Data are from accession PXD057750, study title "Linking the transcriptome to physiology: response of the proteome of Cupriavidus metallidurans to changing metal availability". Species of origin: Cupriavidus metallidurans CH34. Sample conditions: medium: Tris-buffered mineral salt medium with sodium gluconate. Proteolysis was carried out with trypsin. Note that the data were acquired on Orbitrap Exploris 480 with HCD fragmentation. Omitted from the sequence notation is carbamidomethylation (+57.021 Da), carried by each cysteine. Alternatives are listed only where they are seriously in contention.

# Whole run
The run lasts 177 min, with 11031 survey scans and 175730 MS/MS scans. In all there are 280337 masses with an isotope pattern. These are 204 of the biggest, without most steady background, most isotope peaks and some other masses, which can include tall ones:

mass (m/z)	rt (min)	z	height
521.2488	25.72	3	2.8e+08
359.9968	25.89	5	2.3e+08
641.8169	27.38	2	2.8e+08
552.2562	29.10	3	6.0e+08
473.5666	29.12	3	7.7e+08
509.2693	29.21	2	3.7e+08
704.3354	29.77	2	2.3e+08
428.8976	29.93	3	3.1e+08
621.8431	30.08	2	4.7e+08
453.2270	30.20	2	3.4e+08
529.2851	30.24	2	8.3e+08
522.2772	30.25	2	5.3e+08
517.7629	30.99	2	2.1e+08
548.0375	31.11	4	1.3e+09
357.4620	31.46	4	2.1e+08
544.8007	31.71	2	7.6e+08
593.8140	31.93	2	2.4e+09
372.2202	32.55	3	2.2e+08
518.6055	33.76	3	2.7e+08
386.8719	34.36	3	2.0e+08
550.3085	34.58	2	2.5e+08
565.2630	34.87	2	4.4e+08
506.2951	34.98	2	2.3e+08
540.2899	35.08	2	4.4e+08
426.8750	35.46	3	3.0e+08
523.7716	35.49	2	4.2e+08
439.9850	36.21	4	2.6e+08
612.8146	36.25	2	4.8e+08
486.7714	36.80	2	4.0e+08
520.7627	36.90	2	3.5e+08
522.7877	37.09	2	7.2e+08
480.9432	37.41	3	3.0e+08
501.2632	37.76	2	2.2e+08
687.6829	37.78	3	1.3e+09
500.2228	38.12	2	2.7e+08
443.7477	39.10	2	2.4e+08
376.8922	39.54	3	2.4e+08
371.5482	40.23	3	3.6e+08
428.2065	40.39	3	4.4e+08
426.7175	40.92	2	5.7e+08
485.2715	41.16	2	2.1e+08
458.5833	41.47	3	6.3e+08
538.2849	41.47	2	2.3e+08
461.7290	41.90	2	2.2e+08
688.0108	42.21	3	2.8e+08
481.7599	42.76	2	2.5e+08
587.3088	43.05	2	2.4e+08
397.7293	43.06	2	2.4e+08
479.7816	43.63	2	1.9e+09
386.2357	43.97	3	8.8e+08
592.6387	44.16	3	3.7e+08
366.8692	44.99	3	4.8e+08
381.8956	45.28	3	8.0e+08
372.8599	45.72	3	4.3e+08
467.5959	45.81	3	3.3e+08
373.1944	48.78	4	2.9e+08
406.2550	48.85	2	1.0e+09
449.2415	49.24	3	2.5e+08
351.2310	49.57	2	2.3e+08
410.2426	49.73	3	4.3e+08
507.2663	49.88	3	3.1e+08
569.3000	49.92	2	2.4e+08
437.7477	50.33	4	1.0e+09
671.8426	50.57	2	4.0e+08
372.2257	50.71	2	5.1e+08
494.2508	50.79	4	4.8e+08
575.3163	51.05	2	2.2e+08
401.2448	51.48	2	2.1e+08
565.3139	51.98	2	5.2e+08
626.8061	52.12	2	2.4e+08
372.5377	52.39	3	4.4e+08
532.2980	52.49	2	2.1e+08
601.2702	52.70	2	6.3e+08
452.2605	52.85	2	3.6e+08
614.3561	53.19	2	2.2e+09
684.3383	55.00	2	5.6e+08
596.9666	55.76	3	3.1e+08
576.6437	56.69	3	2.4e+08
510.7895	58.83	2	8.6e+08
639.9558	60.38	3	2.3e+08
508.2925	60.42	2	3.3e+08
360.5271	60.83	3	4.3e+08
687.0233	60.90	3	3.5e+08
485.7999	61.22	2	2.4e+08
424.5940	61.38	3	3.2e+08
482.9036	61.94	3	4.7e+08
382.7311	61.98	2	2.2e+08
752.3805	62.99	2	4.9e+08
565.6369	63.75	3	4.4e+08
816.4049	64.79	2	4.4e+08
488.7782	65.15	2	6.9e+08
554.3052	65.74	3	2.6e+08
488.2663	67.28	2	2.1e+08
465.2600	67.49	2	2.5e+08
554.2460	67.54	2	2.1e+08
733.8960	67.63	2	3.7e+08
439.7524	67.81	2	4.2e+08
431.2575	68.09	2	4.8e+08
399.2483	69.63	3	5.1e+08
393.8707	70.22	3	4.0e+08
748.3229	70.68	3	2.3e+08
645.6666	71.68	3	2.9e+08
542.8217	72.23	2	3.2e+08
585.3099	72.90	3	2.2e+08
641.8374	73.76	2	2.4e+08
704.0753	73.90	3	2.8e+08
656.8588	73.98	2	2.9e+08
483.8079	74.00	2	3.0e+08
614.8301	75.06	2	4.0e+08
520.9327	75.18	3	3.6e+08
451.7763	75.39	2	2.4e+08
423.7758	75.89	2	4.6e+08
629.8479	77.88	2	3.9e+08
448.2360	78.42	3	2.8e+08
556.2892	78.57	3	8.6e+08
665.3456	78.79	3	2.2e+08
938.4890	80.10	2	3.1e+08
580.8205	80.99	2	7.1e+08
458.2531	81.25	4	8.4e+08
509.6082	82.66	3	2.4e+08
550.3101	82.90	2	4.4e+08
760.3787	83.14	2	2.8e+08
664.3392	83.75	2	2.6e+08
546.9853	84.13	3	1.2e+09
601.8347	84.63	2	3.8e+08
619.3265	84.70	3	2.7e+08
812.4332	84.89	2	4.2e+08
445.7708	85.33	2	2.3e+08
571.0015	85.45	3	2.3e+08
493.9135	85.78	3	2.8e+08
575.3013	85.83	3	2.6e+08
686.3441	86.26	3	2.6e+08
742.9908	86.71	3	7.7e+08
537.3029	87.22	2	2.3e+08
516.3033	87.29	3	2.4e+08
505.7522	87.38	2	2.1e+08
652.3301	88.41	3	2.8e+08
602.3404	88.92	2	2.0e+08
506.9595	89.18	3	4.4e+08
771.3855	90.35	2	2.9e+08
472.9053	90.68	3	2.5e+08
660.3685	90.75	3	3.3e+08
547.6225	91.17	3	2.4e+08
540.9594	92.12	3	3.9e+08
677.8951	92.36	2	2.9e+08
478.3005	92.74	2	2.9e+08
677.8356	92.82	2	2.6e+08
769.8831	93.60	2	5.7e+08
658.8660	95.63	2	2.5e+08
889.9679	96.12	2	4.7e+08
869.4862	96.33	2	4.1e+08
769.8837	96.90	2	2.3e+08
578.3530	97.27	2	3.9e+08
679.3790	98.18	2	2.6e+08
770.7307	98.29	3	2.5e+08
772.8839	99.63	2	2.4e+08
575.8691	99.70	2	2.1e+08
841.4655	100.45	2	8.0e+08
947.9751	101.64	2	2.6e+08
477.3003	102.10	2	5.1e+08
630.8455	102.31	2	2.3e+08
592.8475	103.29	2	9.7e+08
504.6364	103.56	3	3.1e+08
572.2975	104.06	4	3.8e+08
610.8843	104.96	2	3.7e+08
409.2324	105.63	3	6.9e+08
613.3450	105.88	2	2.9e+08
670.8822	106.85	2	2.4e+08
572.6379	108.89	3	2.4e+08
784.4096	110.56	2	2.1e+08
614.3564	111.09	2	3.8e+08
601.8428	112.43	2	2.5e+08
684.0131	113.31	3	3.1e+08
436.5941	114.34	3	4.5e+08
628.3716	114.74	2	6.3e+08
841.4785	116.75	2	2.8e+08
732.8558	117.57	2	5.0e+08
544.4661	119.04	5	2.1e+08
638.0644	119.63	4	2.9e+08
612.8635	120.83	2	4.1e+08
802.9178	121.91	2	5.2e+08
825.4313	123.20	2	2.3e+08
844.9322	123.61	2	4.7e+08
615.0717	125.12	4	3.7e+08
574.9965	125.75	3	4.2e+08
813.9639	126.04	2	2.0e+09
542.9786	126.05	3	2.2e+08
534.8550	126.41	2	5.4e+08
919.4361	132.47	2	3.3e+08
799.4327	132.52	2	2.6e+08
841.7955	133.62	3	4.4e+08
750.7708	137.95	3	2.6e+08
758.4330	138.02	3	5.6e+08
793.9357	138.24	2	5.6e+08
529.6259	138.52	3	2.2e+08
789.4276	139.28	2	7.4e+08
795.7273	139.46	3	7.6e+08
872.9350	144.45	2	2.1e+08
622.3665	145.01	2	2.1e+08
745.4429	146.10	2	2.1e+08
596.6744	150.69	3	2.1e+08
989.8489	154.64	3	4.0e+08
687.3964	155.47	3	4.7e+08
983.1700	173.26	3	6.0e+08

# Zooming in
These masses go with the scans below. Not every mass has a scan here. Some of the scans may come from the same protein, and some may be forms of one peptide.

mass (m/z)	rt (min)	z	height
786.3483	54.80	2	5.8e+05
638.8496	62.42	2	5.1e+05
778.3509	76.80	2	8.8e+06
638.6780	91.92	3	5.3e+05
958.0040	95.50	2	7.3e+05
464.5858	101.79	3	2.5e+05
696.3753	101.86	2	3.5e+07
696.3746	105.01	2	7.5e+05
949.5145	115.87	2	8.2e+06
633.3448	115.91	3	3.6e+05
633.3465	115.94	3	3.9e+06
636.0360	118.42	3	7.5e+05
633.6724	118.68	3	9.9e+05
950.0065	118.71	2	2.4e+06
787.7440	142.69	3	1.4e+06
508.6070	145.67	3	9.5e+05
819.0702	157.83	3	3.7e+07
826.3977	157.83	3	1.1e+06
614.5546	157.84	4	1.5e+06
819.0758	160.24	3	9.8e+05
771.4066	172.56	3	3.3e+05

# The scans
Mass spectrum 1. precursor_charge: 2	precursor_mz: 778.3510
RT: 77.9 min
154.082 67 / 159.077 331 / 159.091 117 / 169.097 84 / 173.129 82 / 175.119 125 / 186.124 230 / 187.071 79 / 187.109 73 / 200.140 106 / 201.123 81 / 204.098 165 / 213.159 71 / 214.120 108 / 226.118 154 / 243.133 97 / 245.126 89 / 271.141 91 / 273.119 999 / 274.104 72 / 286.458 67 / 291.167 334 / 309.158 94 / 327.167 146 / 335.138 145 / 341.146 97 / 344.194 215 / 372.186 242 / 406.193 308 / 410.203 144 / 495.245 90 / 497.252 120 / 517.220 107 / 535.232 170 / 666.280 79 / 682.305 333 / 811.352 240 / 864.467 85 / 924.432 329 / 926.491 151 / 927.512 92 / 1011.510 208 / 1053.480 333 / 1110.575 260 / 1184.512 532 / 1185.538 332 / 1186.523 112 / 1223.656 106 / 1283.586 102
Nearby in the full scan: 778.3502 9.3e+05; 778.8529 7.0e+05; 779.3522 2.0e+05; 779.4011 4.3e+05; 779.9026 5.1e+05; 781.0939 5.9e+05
Annotation: y3 at 291.167 | y4 at 406.193 | y5 at 535.232 | y6 at 682.305 | y7 at 811.352 | y8 at 924.432 | y9 at 1053.480 | y10 at 1184.512 | y11 at 1283.586 | b2 at 159.077 | b3 at 273.119 | b4 at 372.186 | y5-H2O at 517.220 | a3 at 245.126 | a4 at 344.194 | int. NV-CO at 186.124 | int. NV at 214.120 | int. EL at 243.133 | int. GNV at 271.141
Possible sequences:
1. TGNVMELEFEDGSK, probability 0.99
Protein: Iron-sulfur cluster assembly protein CyaY (cyaY, Q1LI79)

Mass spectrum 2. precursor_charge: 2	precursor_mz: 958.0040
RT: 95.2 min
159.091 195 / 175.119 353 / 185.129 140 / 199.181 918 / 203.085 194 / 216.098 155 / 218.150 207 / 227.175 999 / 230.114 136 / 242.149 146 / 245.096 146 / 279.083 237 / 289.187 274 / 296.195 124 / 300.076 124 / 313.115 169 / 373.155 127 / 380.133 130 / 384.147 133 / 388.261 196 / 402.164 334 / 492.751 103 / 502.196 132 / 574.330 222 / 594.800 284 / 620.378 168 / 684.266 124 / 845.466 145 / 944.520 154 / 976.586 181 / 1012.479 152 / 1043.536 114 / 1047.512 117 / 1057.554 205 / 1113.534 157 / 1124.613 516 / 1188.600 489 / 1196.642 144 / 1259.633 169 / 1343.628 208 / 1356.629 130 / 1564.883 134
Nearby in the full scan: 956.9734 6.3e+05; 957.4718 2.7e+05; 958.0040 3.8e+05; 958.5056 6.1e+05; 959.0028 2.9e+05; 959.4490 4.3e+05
Annotation: y2 at 218.150 | y3 at 289.187 | y4 at 388.261 | y5 at 574.330 | y8 at 944.520 | y10 at 1188.600 | y10^2 at 594.800 | y11 at 1259.633 | b2 at 227.175 | y10-CH4SO at 1124.613 | a2 at 199.181 | int. SQ at 216.098 | int. VAA at 242.149 | int. PM[Oxidation] at 245.096 | int. PM[Oxidation]Q at 373.155 | int. N[Deamidated]SQA at 402.164 | int. PM[Oxidation]QE at 502.196 | immonium W at 159.091
Possible sequences:
1. IIVN[Deamidated]SQAPM[Oxidation]QELWVAAK, probability 0.80
2. IIVNSQ[Deamidated]APM[Oxidation]QELWVAAK, probability 0.10
Protein: Iron-sulfur cluster assembly protein CyaY (cyaY, Q1LI79)

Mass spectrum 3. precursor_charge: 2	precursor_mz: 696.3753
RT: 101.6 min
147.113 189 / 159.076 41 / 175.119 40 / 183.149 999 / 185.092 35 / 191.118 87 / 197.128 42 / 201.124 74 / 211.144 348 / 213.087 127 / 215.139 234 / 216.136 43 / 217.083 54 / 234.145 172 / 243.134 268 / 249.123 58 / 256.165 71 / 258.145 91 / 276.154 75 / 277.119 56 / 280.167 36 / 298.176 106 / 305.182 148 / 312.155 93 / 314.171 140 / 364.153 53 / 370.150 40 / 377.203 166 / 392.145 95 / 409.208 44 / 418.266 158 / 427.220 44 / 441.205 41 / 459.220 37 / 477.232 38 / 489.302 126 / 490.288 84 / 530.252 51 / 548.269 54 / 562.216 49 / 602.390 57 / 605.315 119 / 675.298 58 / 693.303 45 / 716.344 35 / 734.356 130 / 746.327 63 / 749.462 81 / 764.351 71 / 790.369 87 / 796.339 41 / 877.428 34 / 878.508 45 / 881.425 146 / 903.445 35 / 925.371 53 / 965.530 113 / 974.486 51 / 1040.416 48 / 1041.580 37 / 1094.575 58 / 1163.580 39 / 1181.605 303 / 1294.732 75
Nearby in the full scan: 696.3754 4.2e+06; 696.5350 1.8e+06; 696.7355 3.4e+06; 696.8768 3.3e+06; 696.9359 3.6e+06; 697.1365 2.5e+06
Annotation: y1 at 147.113 | y2 at 234.145 | y3 at 305.182 | y4 at 418.266 | y5 at 489.302 | y6 at 602.390 | y7 at 749.462 | y9 at 965.530 | y10 at 1094.575 | y11 at 1181.605 | b2 at 211.144 | b3 at 298.176 | b4 at 427.220 | b7 at 790.369 | b8 at 903.445 | b9 at 974.486 | y2-H2O at 216.136 | b3-H2O at 280.167 | b4-H2O at 409.208 | a2 at 183.149 | int. AS at 159.076 | int. LS at 201.124 | int. SE at 217.083 | int. EF-CO at 249.123 | int. ALA at 256.165 | int. EF at 277.119 | int. SEF at 364.153 | int. SEFL at 477.232
Possible sequences:
1. PLSESEFLALASK, probability 0.99
Protein: Iron-sulfur cluster assembly protein CyaY (cyaY, Q1LI79)

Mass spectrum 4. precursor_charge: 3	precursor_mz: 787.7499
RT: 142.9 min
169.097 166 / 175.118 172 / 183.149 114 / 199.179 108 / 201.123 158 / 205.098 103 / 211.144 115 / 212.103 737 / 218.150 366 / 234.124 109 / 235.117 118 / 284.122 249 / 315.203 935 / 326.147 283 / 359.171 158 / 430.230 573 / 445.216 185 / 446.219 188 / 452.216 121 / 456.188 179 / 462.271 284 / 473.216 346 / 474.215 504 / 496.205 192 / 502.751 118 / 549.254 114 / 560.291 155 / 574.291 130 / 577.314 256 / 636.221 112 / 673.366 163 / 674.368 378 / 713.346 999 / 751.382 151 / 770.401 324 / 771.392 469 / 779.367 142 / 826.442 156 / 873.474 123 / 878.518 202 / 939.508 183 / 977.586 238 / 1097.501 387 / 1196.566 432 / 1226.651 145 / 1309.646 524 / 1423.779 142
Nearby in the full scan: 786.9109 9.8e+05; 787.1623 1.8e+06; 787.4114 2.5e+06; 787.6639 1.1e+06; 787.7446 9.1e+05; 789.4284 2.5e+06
Annotation: y2 at 218.150 | y4 at 430.230 | y7 at 713.346 | y8 at 826.442 | y9 at 939.508 | b10 at 1097.501 | b10^2 at 549.254 | b11 at 1196.566 | b12 at 1309.646 | b16^2 at 873.474 | y2-NH3 at 201.123 | int. PGE at 284.122 | int. PGEPD at 496.205
Possible sequences:
1. GELFPHSDVDVLLLLPGEPDAK, probability 0.90
Protein: Bifunctional uridylyltransferase/uridylyl-removing enzyme (glnD, Q1LNG0)

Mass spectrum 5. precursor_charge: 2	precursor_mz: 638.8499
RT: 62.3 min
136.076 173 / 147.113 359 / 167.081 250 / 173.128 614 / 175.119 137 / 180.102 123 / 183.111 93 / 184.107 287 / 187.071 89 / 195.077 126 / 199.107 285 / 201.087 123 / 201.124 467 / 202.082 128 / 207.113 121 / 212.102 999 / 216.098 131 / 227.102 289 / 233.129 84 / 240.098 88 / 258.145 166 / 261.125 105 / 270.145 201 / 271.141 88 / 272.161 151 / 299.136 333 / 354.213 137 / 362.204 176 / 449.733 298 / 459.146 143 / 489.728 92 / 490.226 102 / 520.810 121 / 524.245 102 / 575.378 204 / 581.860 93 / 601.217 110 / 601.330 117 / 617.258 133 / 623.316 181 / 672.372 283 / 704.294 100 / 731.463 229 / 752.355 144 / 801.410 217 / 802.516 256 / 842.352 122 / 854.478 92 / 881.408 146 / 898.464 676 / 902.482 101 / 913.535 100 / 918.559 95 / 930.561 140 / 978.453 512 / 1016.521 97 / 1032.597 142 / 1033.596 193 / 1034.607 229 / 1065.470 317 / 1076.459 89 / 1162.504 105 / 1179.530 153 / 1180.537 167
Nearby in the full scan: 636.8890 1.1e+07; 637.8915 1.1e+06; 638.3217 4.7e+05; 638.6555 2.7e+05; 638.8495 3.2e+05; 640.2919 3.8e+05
Annotation: y1 at 147.113 | y5 at 575.378 | y7 at 731.463 | y8 at 802.516 | y9 at 930.561 | y9-NH3 at 913.535 | y10-H2O^2 at 520.810
Possible sequences:
1. MSQQAGVTLTLK, probability 0.85
2. something else, probability 0.15
Protein: Iron-sulfur cluster assembly protein CyaY (cyaY, Q1LI79)

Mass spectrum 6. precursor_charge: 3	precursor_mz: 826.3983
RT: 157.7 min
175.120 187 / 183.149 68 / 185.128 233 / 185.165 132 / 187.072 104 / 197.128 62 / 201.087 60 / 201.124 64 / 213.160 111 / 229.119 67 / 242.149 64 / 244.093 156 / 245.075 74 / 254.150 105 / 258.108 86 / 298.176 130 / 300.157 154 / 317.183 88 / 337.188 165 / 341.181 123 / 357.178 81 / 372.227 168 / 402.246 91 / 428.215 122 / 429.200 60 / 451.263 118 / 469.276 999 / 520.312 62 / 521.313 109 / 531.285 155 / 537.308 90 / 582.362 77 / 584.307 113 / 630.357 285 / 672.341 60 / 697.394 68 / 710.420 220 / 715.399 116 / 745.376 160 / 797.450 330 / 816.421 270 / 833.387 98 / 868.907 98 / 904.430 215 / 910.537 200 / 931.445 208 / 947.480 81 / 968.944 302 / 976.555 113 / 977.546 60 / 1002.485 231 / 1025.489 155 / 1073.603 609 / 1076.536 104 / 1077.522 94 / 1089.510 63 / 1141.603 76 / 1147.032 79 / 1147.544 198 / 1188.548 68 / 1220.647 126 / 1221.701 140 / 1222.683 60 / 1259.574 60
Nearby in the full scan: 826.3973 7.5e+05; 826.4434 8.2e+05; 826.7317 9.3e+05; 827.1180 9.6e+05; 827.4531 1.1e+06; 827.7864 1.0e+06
Annotation: y1 at 175.120 | y3 at 402.246 | y4 at 531.285 | y5 at 630.357 | y6 at 745.376 | y7 at 816.421 | y8 at 931.445 | y9 at 1002.485 | y11 at 1188.548 | y12 at 1259.574 | y16^2 at 833.387 | y17^2 at 868.907 | y18^2 at 904.430 | y19^2 at 968.944 | y20^2 at 1025.489 | y21^2 at 1089.510 | y22^2 at 1147.032 | b2 at 185.128 | b3 at 300.157 | b4 at 428.215 | b10 at 1076.536 | b11 at 1147.544 | int. AAD at 258.108 | int. LDQ at 357.178
Possible sequences:
1. ALDQLEAAIEAAADAADADVEINR with a sodium ion in place of a proton (+21.982 Da) (unlocalised), probability 0.90
Protein: Iron-sulfur cluster assembly protein CyaY (cyaY, Q1LI79)

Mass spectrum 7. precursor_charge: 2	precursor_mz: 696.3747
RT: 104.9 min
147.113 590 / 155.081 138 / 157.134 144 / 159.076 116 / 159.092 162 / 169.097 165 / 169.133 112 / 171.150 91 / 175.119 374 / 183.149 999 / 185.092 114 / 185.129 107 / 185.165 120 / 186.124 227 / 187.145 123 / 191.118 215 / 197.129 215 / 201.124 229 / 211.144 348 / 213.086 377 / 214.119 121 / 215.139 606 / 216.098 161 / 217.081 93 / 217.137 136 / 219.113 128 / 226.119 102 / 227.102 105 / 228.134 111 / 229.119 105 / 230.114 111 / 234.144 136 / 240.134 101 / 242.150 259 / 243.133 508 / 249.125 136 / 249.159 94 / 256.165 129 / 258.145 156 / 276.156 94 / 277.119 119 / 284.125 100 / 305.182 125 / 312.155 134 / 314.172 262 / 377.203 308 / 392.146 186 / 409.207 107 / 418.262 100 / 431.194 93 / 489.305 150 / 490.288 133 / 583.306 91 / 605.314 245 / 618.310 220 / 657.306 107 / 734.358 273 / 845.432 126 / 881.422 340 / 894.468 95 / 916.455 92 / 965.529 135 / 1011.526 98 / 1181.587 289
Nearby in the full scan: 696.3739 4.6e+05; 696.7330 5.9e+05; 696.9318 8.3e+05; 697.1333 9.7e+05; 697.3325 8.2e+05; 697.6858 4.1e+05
The same precursor as scan 3, but 3 min later. Recurring here: scan 3's b2, y1, y2, y3, y4, y5 and y9.
Annotation: y1 at 147.113 | y2 at 234.144 | y3 at 305.182 | y4 at 418.262 | y5 at 489.305 | y9 at 965.529 | b2 at 211.144 | b4-H2O at 409.207 | a2 at 183.149 | int. ALA at 256.165
Possible sequences:
1. PLSESEFLALASK, probability 0.99
Protein: Iron-sulfur cluster assembly protein CyaY (cyaY, Q1LI79)

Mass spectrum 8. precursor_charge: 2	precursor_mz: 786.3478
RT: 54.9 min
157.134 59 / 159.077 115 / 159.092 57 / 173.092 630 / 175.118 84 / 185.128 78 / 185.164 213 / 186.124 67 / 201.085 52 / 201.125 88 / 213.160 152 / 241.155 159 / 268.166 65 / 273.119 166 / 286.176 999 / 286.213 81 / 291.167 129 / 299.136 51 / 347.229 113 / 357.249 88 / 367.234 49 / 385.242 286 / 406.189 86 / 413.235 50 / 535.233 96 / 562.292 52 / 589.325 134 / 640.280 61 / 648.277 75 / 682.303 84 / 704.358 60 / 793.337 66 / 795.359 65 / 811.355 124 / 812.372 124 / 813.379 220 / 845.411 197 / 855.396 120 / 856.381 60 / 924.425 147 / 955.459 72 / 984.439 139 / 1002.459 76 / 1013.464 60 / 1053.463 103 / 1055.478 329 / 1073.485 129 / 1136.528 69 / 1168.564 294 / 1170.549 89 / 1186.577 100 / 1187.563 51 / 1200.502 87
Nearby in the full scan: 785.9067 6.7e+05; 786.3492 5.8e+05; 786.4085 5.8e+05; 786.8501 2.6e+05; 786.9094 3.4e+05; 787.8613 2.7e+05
Relative to scan 1, this peptide measures about 15.99 Da heavier. Recurring here: scan 1's b3, y3, y4, y5, y6, y7, y8 and y9. Moved by the same mass: that scan's y10 to 1200.502.
Annotation: y3 at 291.167 | y4 at 406.189 | y5 at 535.233 | y6 at 682.303 | y7 at 811.355 | y8 at 924.425 | y9 at 1053.463 | y10 at 1200.502 | b2 at 159.077 | b3 at 273.119 | b6 at 648.277 | y7-H2O at 793.337
Possible sequences:
1. TGNVM[Oxidation]ELEFEDGSK, probability 0.99
Protein: Iron-sulfur cluster assembly protein CyaY (cyaY, Q1LI79)

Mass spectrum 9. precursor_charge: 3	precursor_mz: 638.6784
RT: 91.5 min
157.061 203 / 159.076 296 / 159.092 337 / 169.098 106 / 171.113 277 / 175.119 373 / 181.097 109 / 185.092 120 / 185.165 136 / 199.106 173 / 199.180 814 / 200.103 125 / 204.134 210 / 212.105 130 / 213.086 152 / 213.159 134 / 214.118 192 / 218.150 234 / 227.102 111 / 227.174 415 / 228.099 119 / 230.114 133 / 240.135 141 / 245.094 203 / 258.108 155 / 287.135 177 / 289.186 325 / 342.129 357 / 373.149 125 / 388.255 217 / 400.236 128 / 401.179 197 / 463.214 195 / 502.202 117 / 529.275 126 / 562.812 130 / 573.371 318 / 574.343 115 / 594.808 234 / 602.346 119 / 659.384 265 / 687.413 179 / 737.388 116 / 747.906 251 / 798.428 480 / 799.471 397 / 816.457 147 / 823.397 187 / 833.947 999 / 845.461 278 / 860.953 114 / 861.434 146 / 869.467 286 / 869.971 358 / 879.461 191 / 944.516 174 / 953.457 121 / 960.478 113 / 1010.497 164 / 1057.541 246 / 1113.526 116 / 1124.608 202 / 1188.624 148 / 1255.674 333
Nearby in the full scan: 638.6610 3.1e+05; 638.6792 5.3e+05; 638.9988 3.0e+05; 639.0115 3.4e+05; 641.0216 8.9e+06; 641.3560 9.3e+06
Annotation: y2 at 218.150 | y3 at 289.186 | y4 at 388.255 | y5 at 574.343 | y6 at 687.413 | y7 at 816.457 | y8 at 944.516 | y10 at 1188.624 | y10^2 at 594.808 | b2 at 227.174 | y10-CH4SO at 1124.608 | y10-CH4SO^2 at 562.812 | b9-NH3 at 953.457 | a2 at 199.180 | int. SQA at 287.135 | int. NSQA at 401.179 | immonium W at 159.092
Possible sequences:
1. IIVNSQAPM[Oxidation]QELWVAAK, probability 0.99
Protein: Iron-sulfur cluster assembly protein CyaY (cyaY, Q1LI79)

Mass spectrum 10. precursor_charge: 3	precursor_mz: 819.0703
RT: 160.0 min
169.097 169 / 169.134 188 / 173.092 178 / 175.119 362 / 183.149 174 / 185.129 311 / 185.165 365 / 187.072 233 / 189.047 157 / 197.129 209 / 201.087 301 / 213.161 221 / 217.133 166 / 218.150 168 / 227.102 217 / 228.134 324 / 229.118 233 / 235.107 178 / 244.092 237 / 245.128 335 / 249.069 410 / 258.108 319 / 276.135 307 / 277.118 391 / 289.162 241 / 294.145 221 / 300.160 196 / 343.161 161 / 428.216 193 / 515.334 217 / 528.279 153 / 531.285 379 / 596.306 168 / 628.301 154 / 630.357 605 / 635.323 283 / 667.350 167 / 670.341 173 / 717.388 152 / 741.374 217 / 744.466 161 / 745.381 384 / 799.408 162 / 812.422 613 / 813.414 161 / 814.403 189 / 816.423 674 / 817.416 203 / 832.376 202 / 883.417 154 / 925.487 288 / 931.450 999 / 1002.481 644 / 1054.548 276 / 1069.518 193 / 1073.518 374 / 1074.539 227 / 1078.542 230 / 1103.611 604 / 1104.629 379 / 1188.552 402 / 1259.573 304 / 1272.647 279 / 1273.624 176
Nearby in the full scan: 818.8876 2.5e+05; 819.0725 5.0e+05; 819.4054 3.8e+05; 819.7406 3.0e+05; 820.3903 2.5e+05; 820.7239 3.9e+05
Compared with scan 6, the neutral mass is about 21.98 Da lighter. The peaks in common include that scan's y4, y5, y6, y7, y8, y9, y11 and y12. Shifted by that mass: scan 6's b10 to 1054.548.
Annotation: y1 at 175.119 | y2 at 289.162 | y4 at 531.285 | y5 at 630.357 | y6 at 745.381 | y7 at 816.423 | y8 at 931.450 | y9 at 1002.481 | y10 at 1073.518 | y11 at 1188.552 | y12 at 1259.573 | y21^2 at 1078.542 | b2 at 185.129 | b3 at 300.160 | b4 at 428.216 | b6 at 670.341 | b7 at 741.374 | b8 at 812.422 | b9 at 925.487 | b10 at 1054.548 | y7-NH3 at 799.408 | y21-H2O^2 at 1069.518 | int. EA-CO at 173.092 | int. AD at 187.072 | int. EA at 201.087 | int. IN at 228.134 | int. LD at 229.118 | int. DQ at 244.092 | int. AAD at 258.108 | int. EAAA at 343.161
Possible sequences:
1. ALDQLEAAIEAAADAADADVEINR, probability 0.99
Protein: Iron-sulfur cluster assembly protein CyaY (cyaY, Q1LI79)

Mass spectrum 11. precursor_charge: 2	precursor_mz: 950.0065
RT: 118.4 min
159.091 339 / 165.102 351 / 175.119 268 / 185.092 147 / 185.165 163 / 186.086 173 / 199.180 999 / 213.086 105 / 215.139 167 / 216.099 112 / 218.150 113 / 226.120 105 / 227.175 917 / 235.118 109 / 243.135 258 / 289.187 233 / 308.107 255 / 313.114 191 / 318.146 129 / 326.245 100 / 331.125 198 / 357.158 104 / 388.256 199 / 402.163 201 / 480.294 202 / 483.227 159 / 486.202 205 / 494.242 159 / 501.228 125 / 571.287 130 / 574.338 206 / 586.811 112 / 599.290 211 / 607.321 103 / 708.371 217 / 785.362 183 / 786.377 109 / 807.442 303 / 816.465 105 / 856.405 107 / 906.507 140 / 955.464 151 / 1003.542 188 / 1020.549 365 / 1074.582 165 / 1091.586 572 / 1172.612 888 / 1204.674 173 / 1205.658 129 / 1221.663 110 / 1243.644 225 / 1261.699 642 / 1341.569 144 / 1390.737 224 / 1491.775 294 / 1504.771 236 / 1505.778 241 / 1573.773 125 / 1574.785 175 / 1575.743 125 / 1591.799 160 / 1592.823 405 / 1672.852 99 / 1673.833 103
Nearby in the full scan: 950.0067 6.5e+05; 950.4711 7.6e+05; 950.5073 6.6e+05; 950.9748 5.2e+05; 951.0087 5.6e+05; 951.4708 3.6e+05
Compared with scan 9, this peptide measures about 15.01 Da lighter. The peaks in common include scan 9's b2, y2, y3, y4, y5 and y7.
Annotation: y2 at 218.150 | y3 at 289.187 | y4 at 388.256 | y5 at 574.338 | y7 at 816.465 | y10 at 1172.612 | y10^2 at 586.811 | y11 at 1243.644 | y14 at 1573.773 | y15 at 1672.852 | b2 at 227.175 | b3 at 326.245 | b14-H2O at 1592.823 | a2 at 199.180 | int. N[Deamidated]SQ-H2O at 313.114 | int. N[Deamidated]SQ at 331.125 | int. PMQ at 357.158 | int. N[Deamidated]SQA at 402.163 | int. PMQE at 486.202 | int. PMQEL at 599.290 | int. PMQELW at 785.362 | immonium W at 159.091 | y14 M+1 at 1574.785
Possible sequences:
1. IIVN[Deamidated]SQAPMQELWVAAK, probability 0.85
2. IIVNSQ[Deamidated]APMQELWVAAK, probability 0.05
Protein: Iron-sulfur cluster assembly protein CyaY (cyaY, Q1LI79)

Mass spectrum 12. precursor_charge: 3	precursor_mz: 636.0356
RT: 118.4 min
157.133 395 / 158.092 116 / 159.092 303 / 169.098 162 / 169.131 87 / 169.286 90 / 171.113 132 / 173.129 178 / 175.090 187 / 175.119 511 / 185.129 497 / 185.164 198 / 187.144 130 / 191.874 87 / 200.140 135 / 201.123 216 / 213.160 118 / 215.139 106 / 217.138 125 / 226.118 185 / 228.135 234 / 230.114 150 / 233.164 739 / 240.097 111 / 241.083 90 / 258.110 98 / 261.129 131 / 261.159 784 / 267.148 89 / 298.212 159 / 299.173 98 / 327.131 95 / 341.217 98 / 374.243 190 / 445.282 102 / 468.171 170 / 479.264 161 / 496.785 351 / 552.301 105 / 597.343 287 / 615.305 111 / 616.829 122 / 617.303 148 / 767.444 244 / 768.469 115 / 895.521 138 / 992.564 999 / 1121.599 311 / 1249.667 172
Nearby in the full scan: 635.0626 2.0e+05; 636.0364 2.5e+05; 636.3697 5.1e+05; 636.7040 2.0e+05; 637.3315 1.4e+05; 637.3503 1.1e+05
Annotation: y1 at 175.119 | y5 at 597.343 | y5^2 at 299.173 | y7 at 767.444 | y8 at 895.521 | y9 at 992.564 | y9^2 at 496.785 | y10 at 1121.599 | y11 at 1249.667 | b2 at 261.159 | b3 at 374.243 | b4 at 445.282 | y1-NH3 at 158.092 | y4-NH3 at 479.264 | y10-H2O^2 at 552.301 | y11-NH3^2 at 616.829 | b7-NH3 at 768.469 | a2 at 233.164 | int. LA-CO at 157.133 | int. GI at 171.113 | int. LA at 185.129 | int. IV-CO at 185.164 | int. IT-CO at 187.144 | int. VQ-CO at 200.140 | int. IV at 213.160 | int. IT at 215.139 | int. PQ at 226.118 | int. VQ at 228.135 | int. QE-CO at 230.114 | int. QE-H2O at 240.097 | int. QE at 258.110 | int. LAI at 298.212 | int. IVQ at 341.217
Possible sequences:
1. LFLAIVQEPQGITHALR, probability 0.99
Protein: Bifunctional uridylyltransferase/uridylyl-removing enzyme (glnD, Q1LNG0)

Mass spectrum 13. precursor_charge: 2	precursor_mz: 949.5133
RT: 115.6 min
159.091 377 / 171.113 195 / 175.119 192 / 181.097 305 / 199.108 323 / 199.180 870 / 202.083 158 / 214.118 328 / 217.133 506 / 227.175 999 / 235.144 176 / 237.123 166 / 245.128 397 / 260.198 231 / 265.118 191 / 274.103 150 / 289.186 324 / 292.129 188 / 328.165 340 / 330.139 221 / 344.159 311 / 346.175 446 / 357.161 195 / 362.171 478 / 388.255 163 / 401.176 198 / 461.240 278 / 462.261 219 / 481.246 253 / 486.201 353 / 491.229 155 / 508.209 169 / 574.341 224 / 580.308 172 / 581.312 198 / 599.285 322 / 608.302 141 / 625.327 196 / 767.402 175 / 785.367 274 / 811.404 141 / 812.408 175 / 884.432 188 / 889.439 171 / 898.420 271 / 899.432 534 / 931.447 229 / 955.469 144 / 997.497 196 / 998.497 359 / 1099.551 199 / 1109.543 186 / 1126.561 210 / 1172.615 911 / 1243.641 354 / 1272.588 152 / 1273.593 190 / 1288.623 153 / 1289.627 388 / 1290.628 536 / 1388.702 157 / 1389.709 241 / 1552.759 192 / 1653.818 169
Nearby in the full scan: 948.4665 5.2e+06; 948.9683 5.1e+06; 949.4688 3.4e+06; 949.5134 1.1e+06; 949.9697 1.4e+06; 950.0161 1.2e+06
Compared with scan 11, this peptide measures about 0.99 Da lighter. The peaks in common include scan 11's b2, y3, y4, y5, y10 and y11.
Annotation: y3 at 289.186 | y4 at 388.255 | y5 at 574.341 | y10 at 1172.615 | y11 at 1243.641 | b2 at 227.175 | y15-H2O at 1653.818 | a2 at 199.180 | int. NSQ at 330.139 | int. PMQ at 357.161 | int. NSQA at 401.176 | int. PMQE at 486.201 | int. PMQEL at 599.285 | int. PMQELW at 785.367 | immonium W at 159.091
Possible sequences:
1. IIVNSQAPMQELWVAAK, probability 0.90
Protein: Iron-sulfur cluster assembly protein CyaY (cyaY, Q1LI79)
Likely interfering peptide: FPTYVYQVSGEYAMLK, 2+, precursor 948.47. Ions: b2 at 245.128 | y2 at 260.198 | b3 at 346.175 | y7 at 811.404 | b7 at 899.432 | y9 at 997.497 | b8 at 998.497 | y11 at 1288.623

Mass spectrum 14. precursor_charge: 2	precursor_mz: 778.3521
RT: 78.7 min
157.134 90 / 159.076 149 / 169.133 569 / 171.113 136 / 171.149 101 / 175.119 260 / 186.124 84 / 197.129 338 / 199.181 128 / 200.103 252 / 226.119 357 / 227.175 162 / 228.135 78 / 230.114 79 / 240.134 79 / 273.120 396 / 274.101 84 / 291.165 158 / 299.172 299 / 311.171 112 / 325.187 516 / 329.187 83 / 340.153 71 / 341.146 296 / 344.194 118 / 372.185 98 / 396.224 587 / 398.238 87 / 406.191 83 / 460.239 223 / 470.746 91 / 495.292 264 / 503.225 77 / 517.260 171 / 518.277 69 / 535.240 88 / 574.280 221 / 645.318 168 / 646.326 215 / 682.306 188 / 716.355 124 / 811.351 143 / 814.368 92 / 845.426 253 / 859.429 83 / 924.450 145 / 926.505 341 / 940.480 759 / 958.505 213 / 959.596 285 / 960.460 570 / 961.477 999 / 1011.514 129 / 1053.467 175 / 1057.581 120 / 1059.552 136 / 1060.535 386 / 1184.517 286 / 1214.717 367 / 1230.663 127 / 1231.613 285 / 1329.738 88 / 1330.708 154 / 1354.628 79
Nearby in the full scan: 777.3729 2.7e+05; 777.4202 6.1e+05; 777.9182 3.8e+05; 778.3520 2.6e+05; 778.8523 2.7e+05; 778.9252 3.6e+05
Same precursor as scan 1. The peaks in common include that scan's b4, y3, y4, y5, y6, y7, y9 and y10.
Annotation: y3 at 291.165 | y4 at 406.191 | y5 at 535.240 | y6 at 682.306 | y7 at 811.351 | y9 at 1053.467 | y10 at 1184.517 | b2 at 159.076 | b3 at 273.120 | b4 at 372.185 | b5 at 503.225 | a4 at 344.194
Possible sequences:
1. TGNVMELEFEDGSK, probability 0.90
Protein: Iron-sulfur cluster assembly protein CyaY (cyaY, Q1LI79)

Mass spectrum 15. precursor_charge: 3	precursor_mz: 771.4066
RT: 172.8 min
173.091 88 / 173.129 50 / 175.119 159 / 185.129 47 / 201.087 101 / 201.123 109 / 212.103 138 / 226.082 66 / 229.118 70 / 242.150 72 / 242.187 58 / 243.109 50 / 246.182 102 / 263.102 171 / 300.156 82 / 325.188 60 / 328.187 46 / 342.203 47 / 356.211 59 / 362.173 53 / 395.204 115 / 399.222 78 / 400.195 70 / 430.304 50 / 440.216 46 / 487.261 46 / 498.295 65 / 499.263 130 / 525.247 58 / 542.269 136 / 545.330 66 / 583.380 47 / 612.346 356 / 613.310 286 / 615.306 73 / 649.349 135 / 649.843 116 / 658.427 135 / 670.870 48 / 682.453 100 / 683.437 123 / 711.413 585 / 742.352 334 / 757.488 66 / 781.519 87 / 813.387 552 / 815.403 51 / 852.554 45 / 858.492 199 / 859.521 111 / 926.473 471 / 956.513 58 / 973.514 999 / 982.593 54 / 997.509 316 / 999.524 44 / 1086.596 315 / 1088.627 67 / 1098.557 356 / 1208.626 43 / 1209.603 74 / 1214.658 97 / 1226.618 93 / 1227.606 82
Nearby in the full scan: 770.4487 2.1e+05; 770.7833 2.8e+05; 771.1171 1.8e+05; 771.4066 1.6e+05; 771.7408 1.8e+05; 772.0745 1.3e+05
Annotation: y1 at 175.119 | y3 at 395.204 | y4 at 542.269 | y5 at 613.310 | y6 at 742.352 | y7 at 813.387 | y8 at 926.473 | y9 at 997.509 | y10 at 1098.557 | y11 at 1226.618 | b3 at 400.195 | b4 at 499.263 | b5 at 612.346 | b6 at 711.413 | b6^2 at 356.211 | b7 at 858.492 | b8 at 973.514 | b8^2 at 487.261 | b9 at 1086.596 | b10 at 1214.658 | y4-NH3 at 525.247 | b11-H2O^2 at 649.349 | b11-NH3^2 at 649.843 | int. TA at 173.091 | int. AL at 185.129 | int. AE at 201.087 | int. DL-CO at 201.123 | int. DL at 229.118 | int. LQ at 242.150 | int. FD at 263.102 | int. DVL at 328.187 | int. VFD at 362.173
Possible sequences:
1. RQDVLVFDLQTALAEAFGYR, probability 0.99
Protein: Bifunctional uridylyltransferase/uridylyl-removing enzyme (glnD, Q1LNG0)

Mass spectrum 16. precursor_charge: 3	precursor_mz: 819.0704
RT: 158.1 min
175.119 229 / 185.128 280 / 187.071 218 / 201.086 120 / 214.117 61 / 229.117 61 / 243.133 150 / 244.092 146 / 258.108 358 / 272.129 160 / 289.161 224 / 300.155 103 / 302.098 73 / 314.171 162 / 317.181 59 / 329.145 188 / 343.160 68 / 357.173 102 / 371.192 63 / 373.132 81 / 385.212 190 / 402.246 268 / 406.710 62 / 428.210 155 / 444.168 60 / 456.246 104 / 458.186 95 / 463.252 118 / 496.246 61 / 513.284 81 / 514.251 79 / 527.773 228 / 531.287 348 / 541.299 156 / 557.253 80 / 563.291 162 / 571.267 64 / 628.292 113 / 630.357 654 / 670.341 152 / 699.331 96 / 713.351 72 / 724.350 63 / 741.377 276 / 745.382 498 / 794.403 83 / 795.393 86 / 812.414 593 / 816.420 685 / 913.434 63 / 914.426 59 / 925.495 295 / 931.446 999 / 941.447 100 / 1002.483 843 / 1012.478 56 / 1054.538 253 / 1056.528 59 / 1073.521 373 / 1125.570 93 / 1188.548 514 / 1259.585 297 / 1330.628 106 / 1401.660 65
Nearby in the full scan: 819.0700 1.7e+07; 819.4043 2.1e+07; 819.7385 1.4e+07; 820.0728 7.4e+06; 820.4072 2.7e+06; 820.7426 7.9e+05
The same precursor as scan 10, but 2 min earlier. Recurring here: that scan's y5, y6, y7, y8, y9, y10, y11 and y12.
Annotation: y1 at 175.119 | y2 at 289.161 | y3 at 402.246 | y4 at 531.287 | y5 at 630.357 | y6 at 745.382 | y7 at 816.420 | y8 at 931.446 | y9 at 1002.483 | y10 at 1073.521 | y11 at 1188.548 | y12 at 1259.585 | y13 at 1330.628 | y14 at 1401.660 | b2 at 185.128 | b3 at 300.155 | b4 at 428.210 | b5 at 541.299 | b6 at 670.341 | b7 at 741.377 | b8 at 812.414 | b9 at 925.495 | b10 at 1054.538 | b11 at 1125.570 | y8-H2O at 913.434 | y8-NH3 at 914.426 | b7-NH3 at 724.350 | b8-H2O at 794.403 | b8-NH3 at 795.393 | int. AD at 187.071 | int. EA at 201.086 | int. AAA at 214.117 | int. LD at 229.117 | int. LE at 243.133 | int. DQ at 244.092 | int. AAD at 258.108 | int. DAD at 302.098 | int. LEA at 314.171 | int. AAAD at 329.145 | int. EAAA at 343.160 | int. QLE at 371.192 | int. DAAD at 373.132 | int. VEIN at 456.246
Possible sequences:
1. ALDQLEAAIEAAADAADADVEINR, probability 0.99
Protein: Iron-sulfur cluster assembly protein CyaY (cyaY, Q1LI79)

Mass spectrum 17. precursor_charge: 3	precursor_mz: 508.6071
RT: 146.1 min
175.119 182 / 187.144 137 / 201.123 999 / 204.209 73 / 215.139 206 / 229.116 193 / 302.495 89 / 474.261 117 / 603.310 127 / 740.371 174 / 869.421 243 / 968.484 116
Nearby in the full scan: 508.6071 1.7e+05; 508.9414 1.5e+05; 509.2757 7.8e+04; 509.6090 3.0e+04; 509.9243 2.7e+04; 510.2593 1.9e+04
Annotation: y1 at 175.119 | y4 at 474.261 | y5 at 603.310 | y6 at 740.371 | y7 at 869.421 | y8 at 968.484 | b2 at 229.116 | a2 at 201.123 | int. LT-CO at 187.144 | int. LT at 215.139
Possible sequences:
1. DILTLVEHELGER, probability 0.99
Protein: Bifunctional uridylyltransferase/uridylyl-removing enzyme (glnD, Q1LNG0)

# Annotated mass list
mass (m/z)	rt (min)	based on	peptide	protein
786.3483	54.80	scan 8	TGNVM[Oxidation]ELEFEDGSK	cyaY
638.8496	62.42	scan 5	MSQQAGVTLTLK	cyaY
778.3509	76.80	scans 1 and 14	TGNVMELEFEDGSK	cyaY
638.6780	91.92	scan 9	IIVNSQAPM[Oxidation]QELWVAAK	cyaY
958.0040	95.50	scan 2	IIVN[Deamidated]SQAPM[Oxidation]QELWVAAK (uncertain)	cyaY
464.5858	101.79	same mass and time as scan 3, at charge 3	PLSESEFLALASK	cyaY
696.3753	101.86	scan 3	PLSESEFLALASK	cyaY
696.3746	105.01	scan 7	PLSESEFLALASK	cyaY
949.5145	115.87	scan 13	IIVNSQAPMQELWVAAK	cyaY
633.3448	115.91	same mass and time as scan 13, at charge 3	IIVNSQAPMQELWVAAK	cyaY
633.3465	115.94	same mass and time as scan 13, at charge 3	IIVNSQAPMQELWVAAK	cyaY
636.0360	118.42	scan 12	LFLAIVQEPQGITHALR	glnD
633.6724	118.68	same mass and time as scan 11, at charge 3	IIVN[Deamidated]SQAPMQELWVAAK	cyaY
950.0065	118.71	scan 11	IIVN[Deamidated]SQAPMQELWVAAK	cyaY
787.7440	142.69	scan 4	GELFPHSDVDVLLLLPGEPDAK	glnD
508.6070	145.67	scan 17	DILTLVEHELGER	glnD
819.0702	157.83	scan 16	ALDQLEAAIEAAADAADADVEINR	cyaY
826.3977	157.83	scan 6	ALDQLEAAIEAAADAADADVEINR plus a sodium ion in place of a proton (+21.982 Da), site not determined	cyaY
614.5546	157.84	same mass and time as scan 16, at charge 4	ALDQLEAAIEAAADAADADVEINR	cyaY
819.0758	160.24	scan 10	ALDQLEAAIEAAADAADADVEINR	cyaY
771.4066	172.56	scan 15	RQDVLVFDLQTALAEAFGYR	glnD

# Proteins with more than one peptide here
- Scans 1, 2, 3, 5, 6, 7, 8, 9, 10, 11, 13, 14 and 16: 5 peptides of Iron-sulfur cluster assembly protein CyaY (cyaY, Q1LI79). These scans cover residues 3-70 and 100-111 of its 111 residues.
- Scans 4, 12, 15 and 17: 4 peptides of Bifunctional uridylyltransferase/uridylyl-removing enzyme (glnD, Q1LNG0). These scans cover residues 73-94, 256-275, 393-409 and 736-748 of its 857 residues.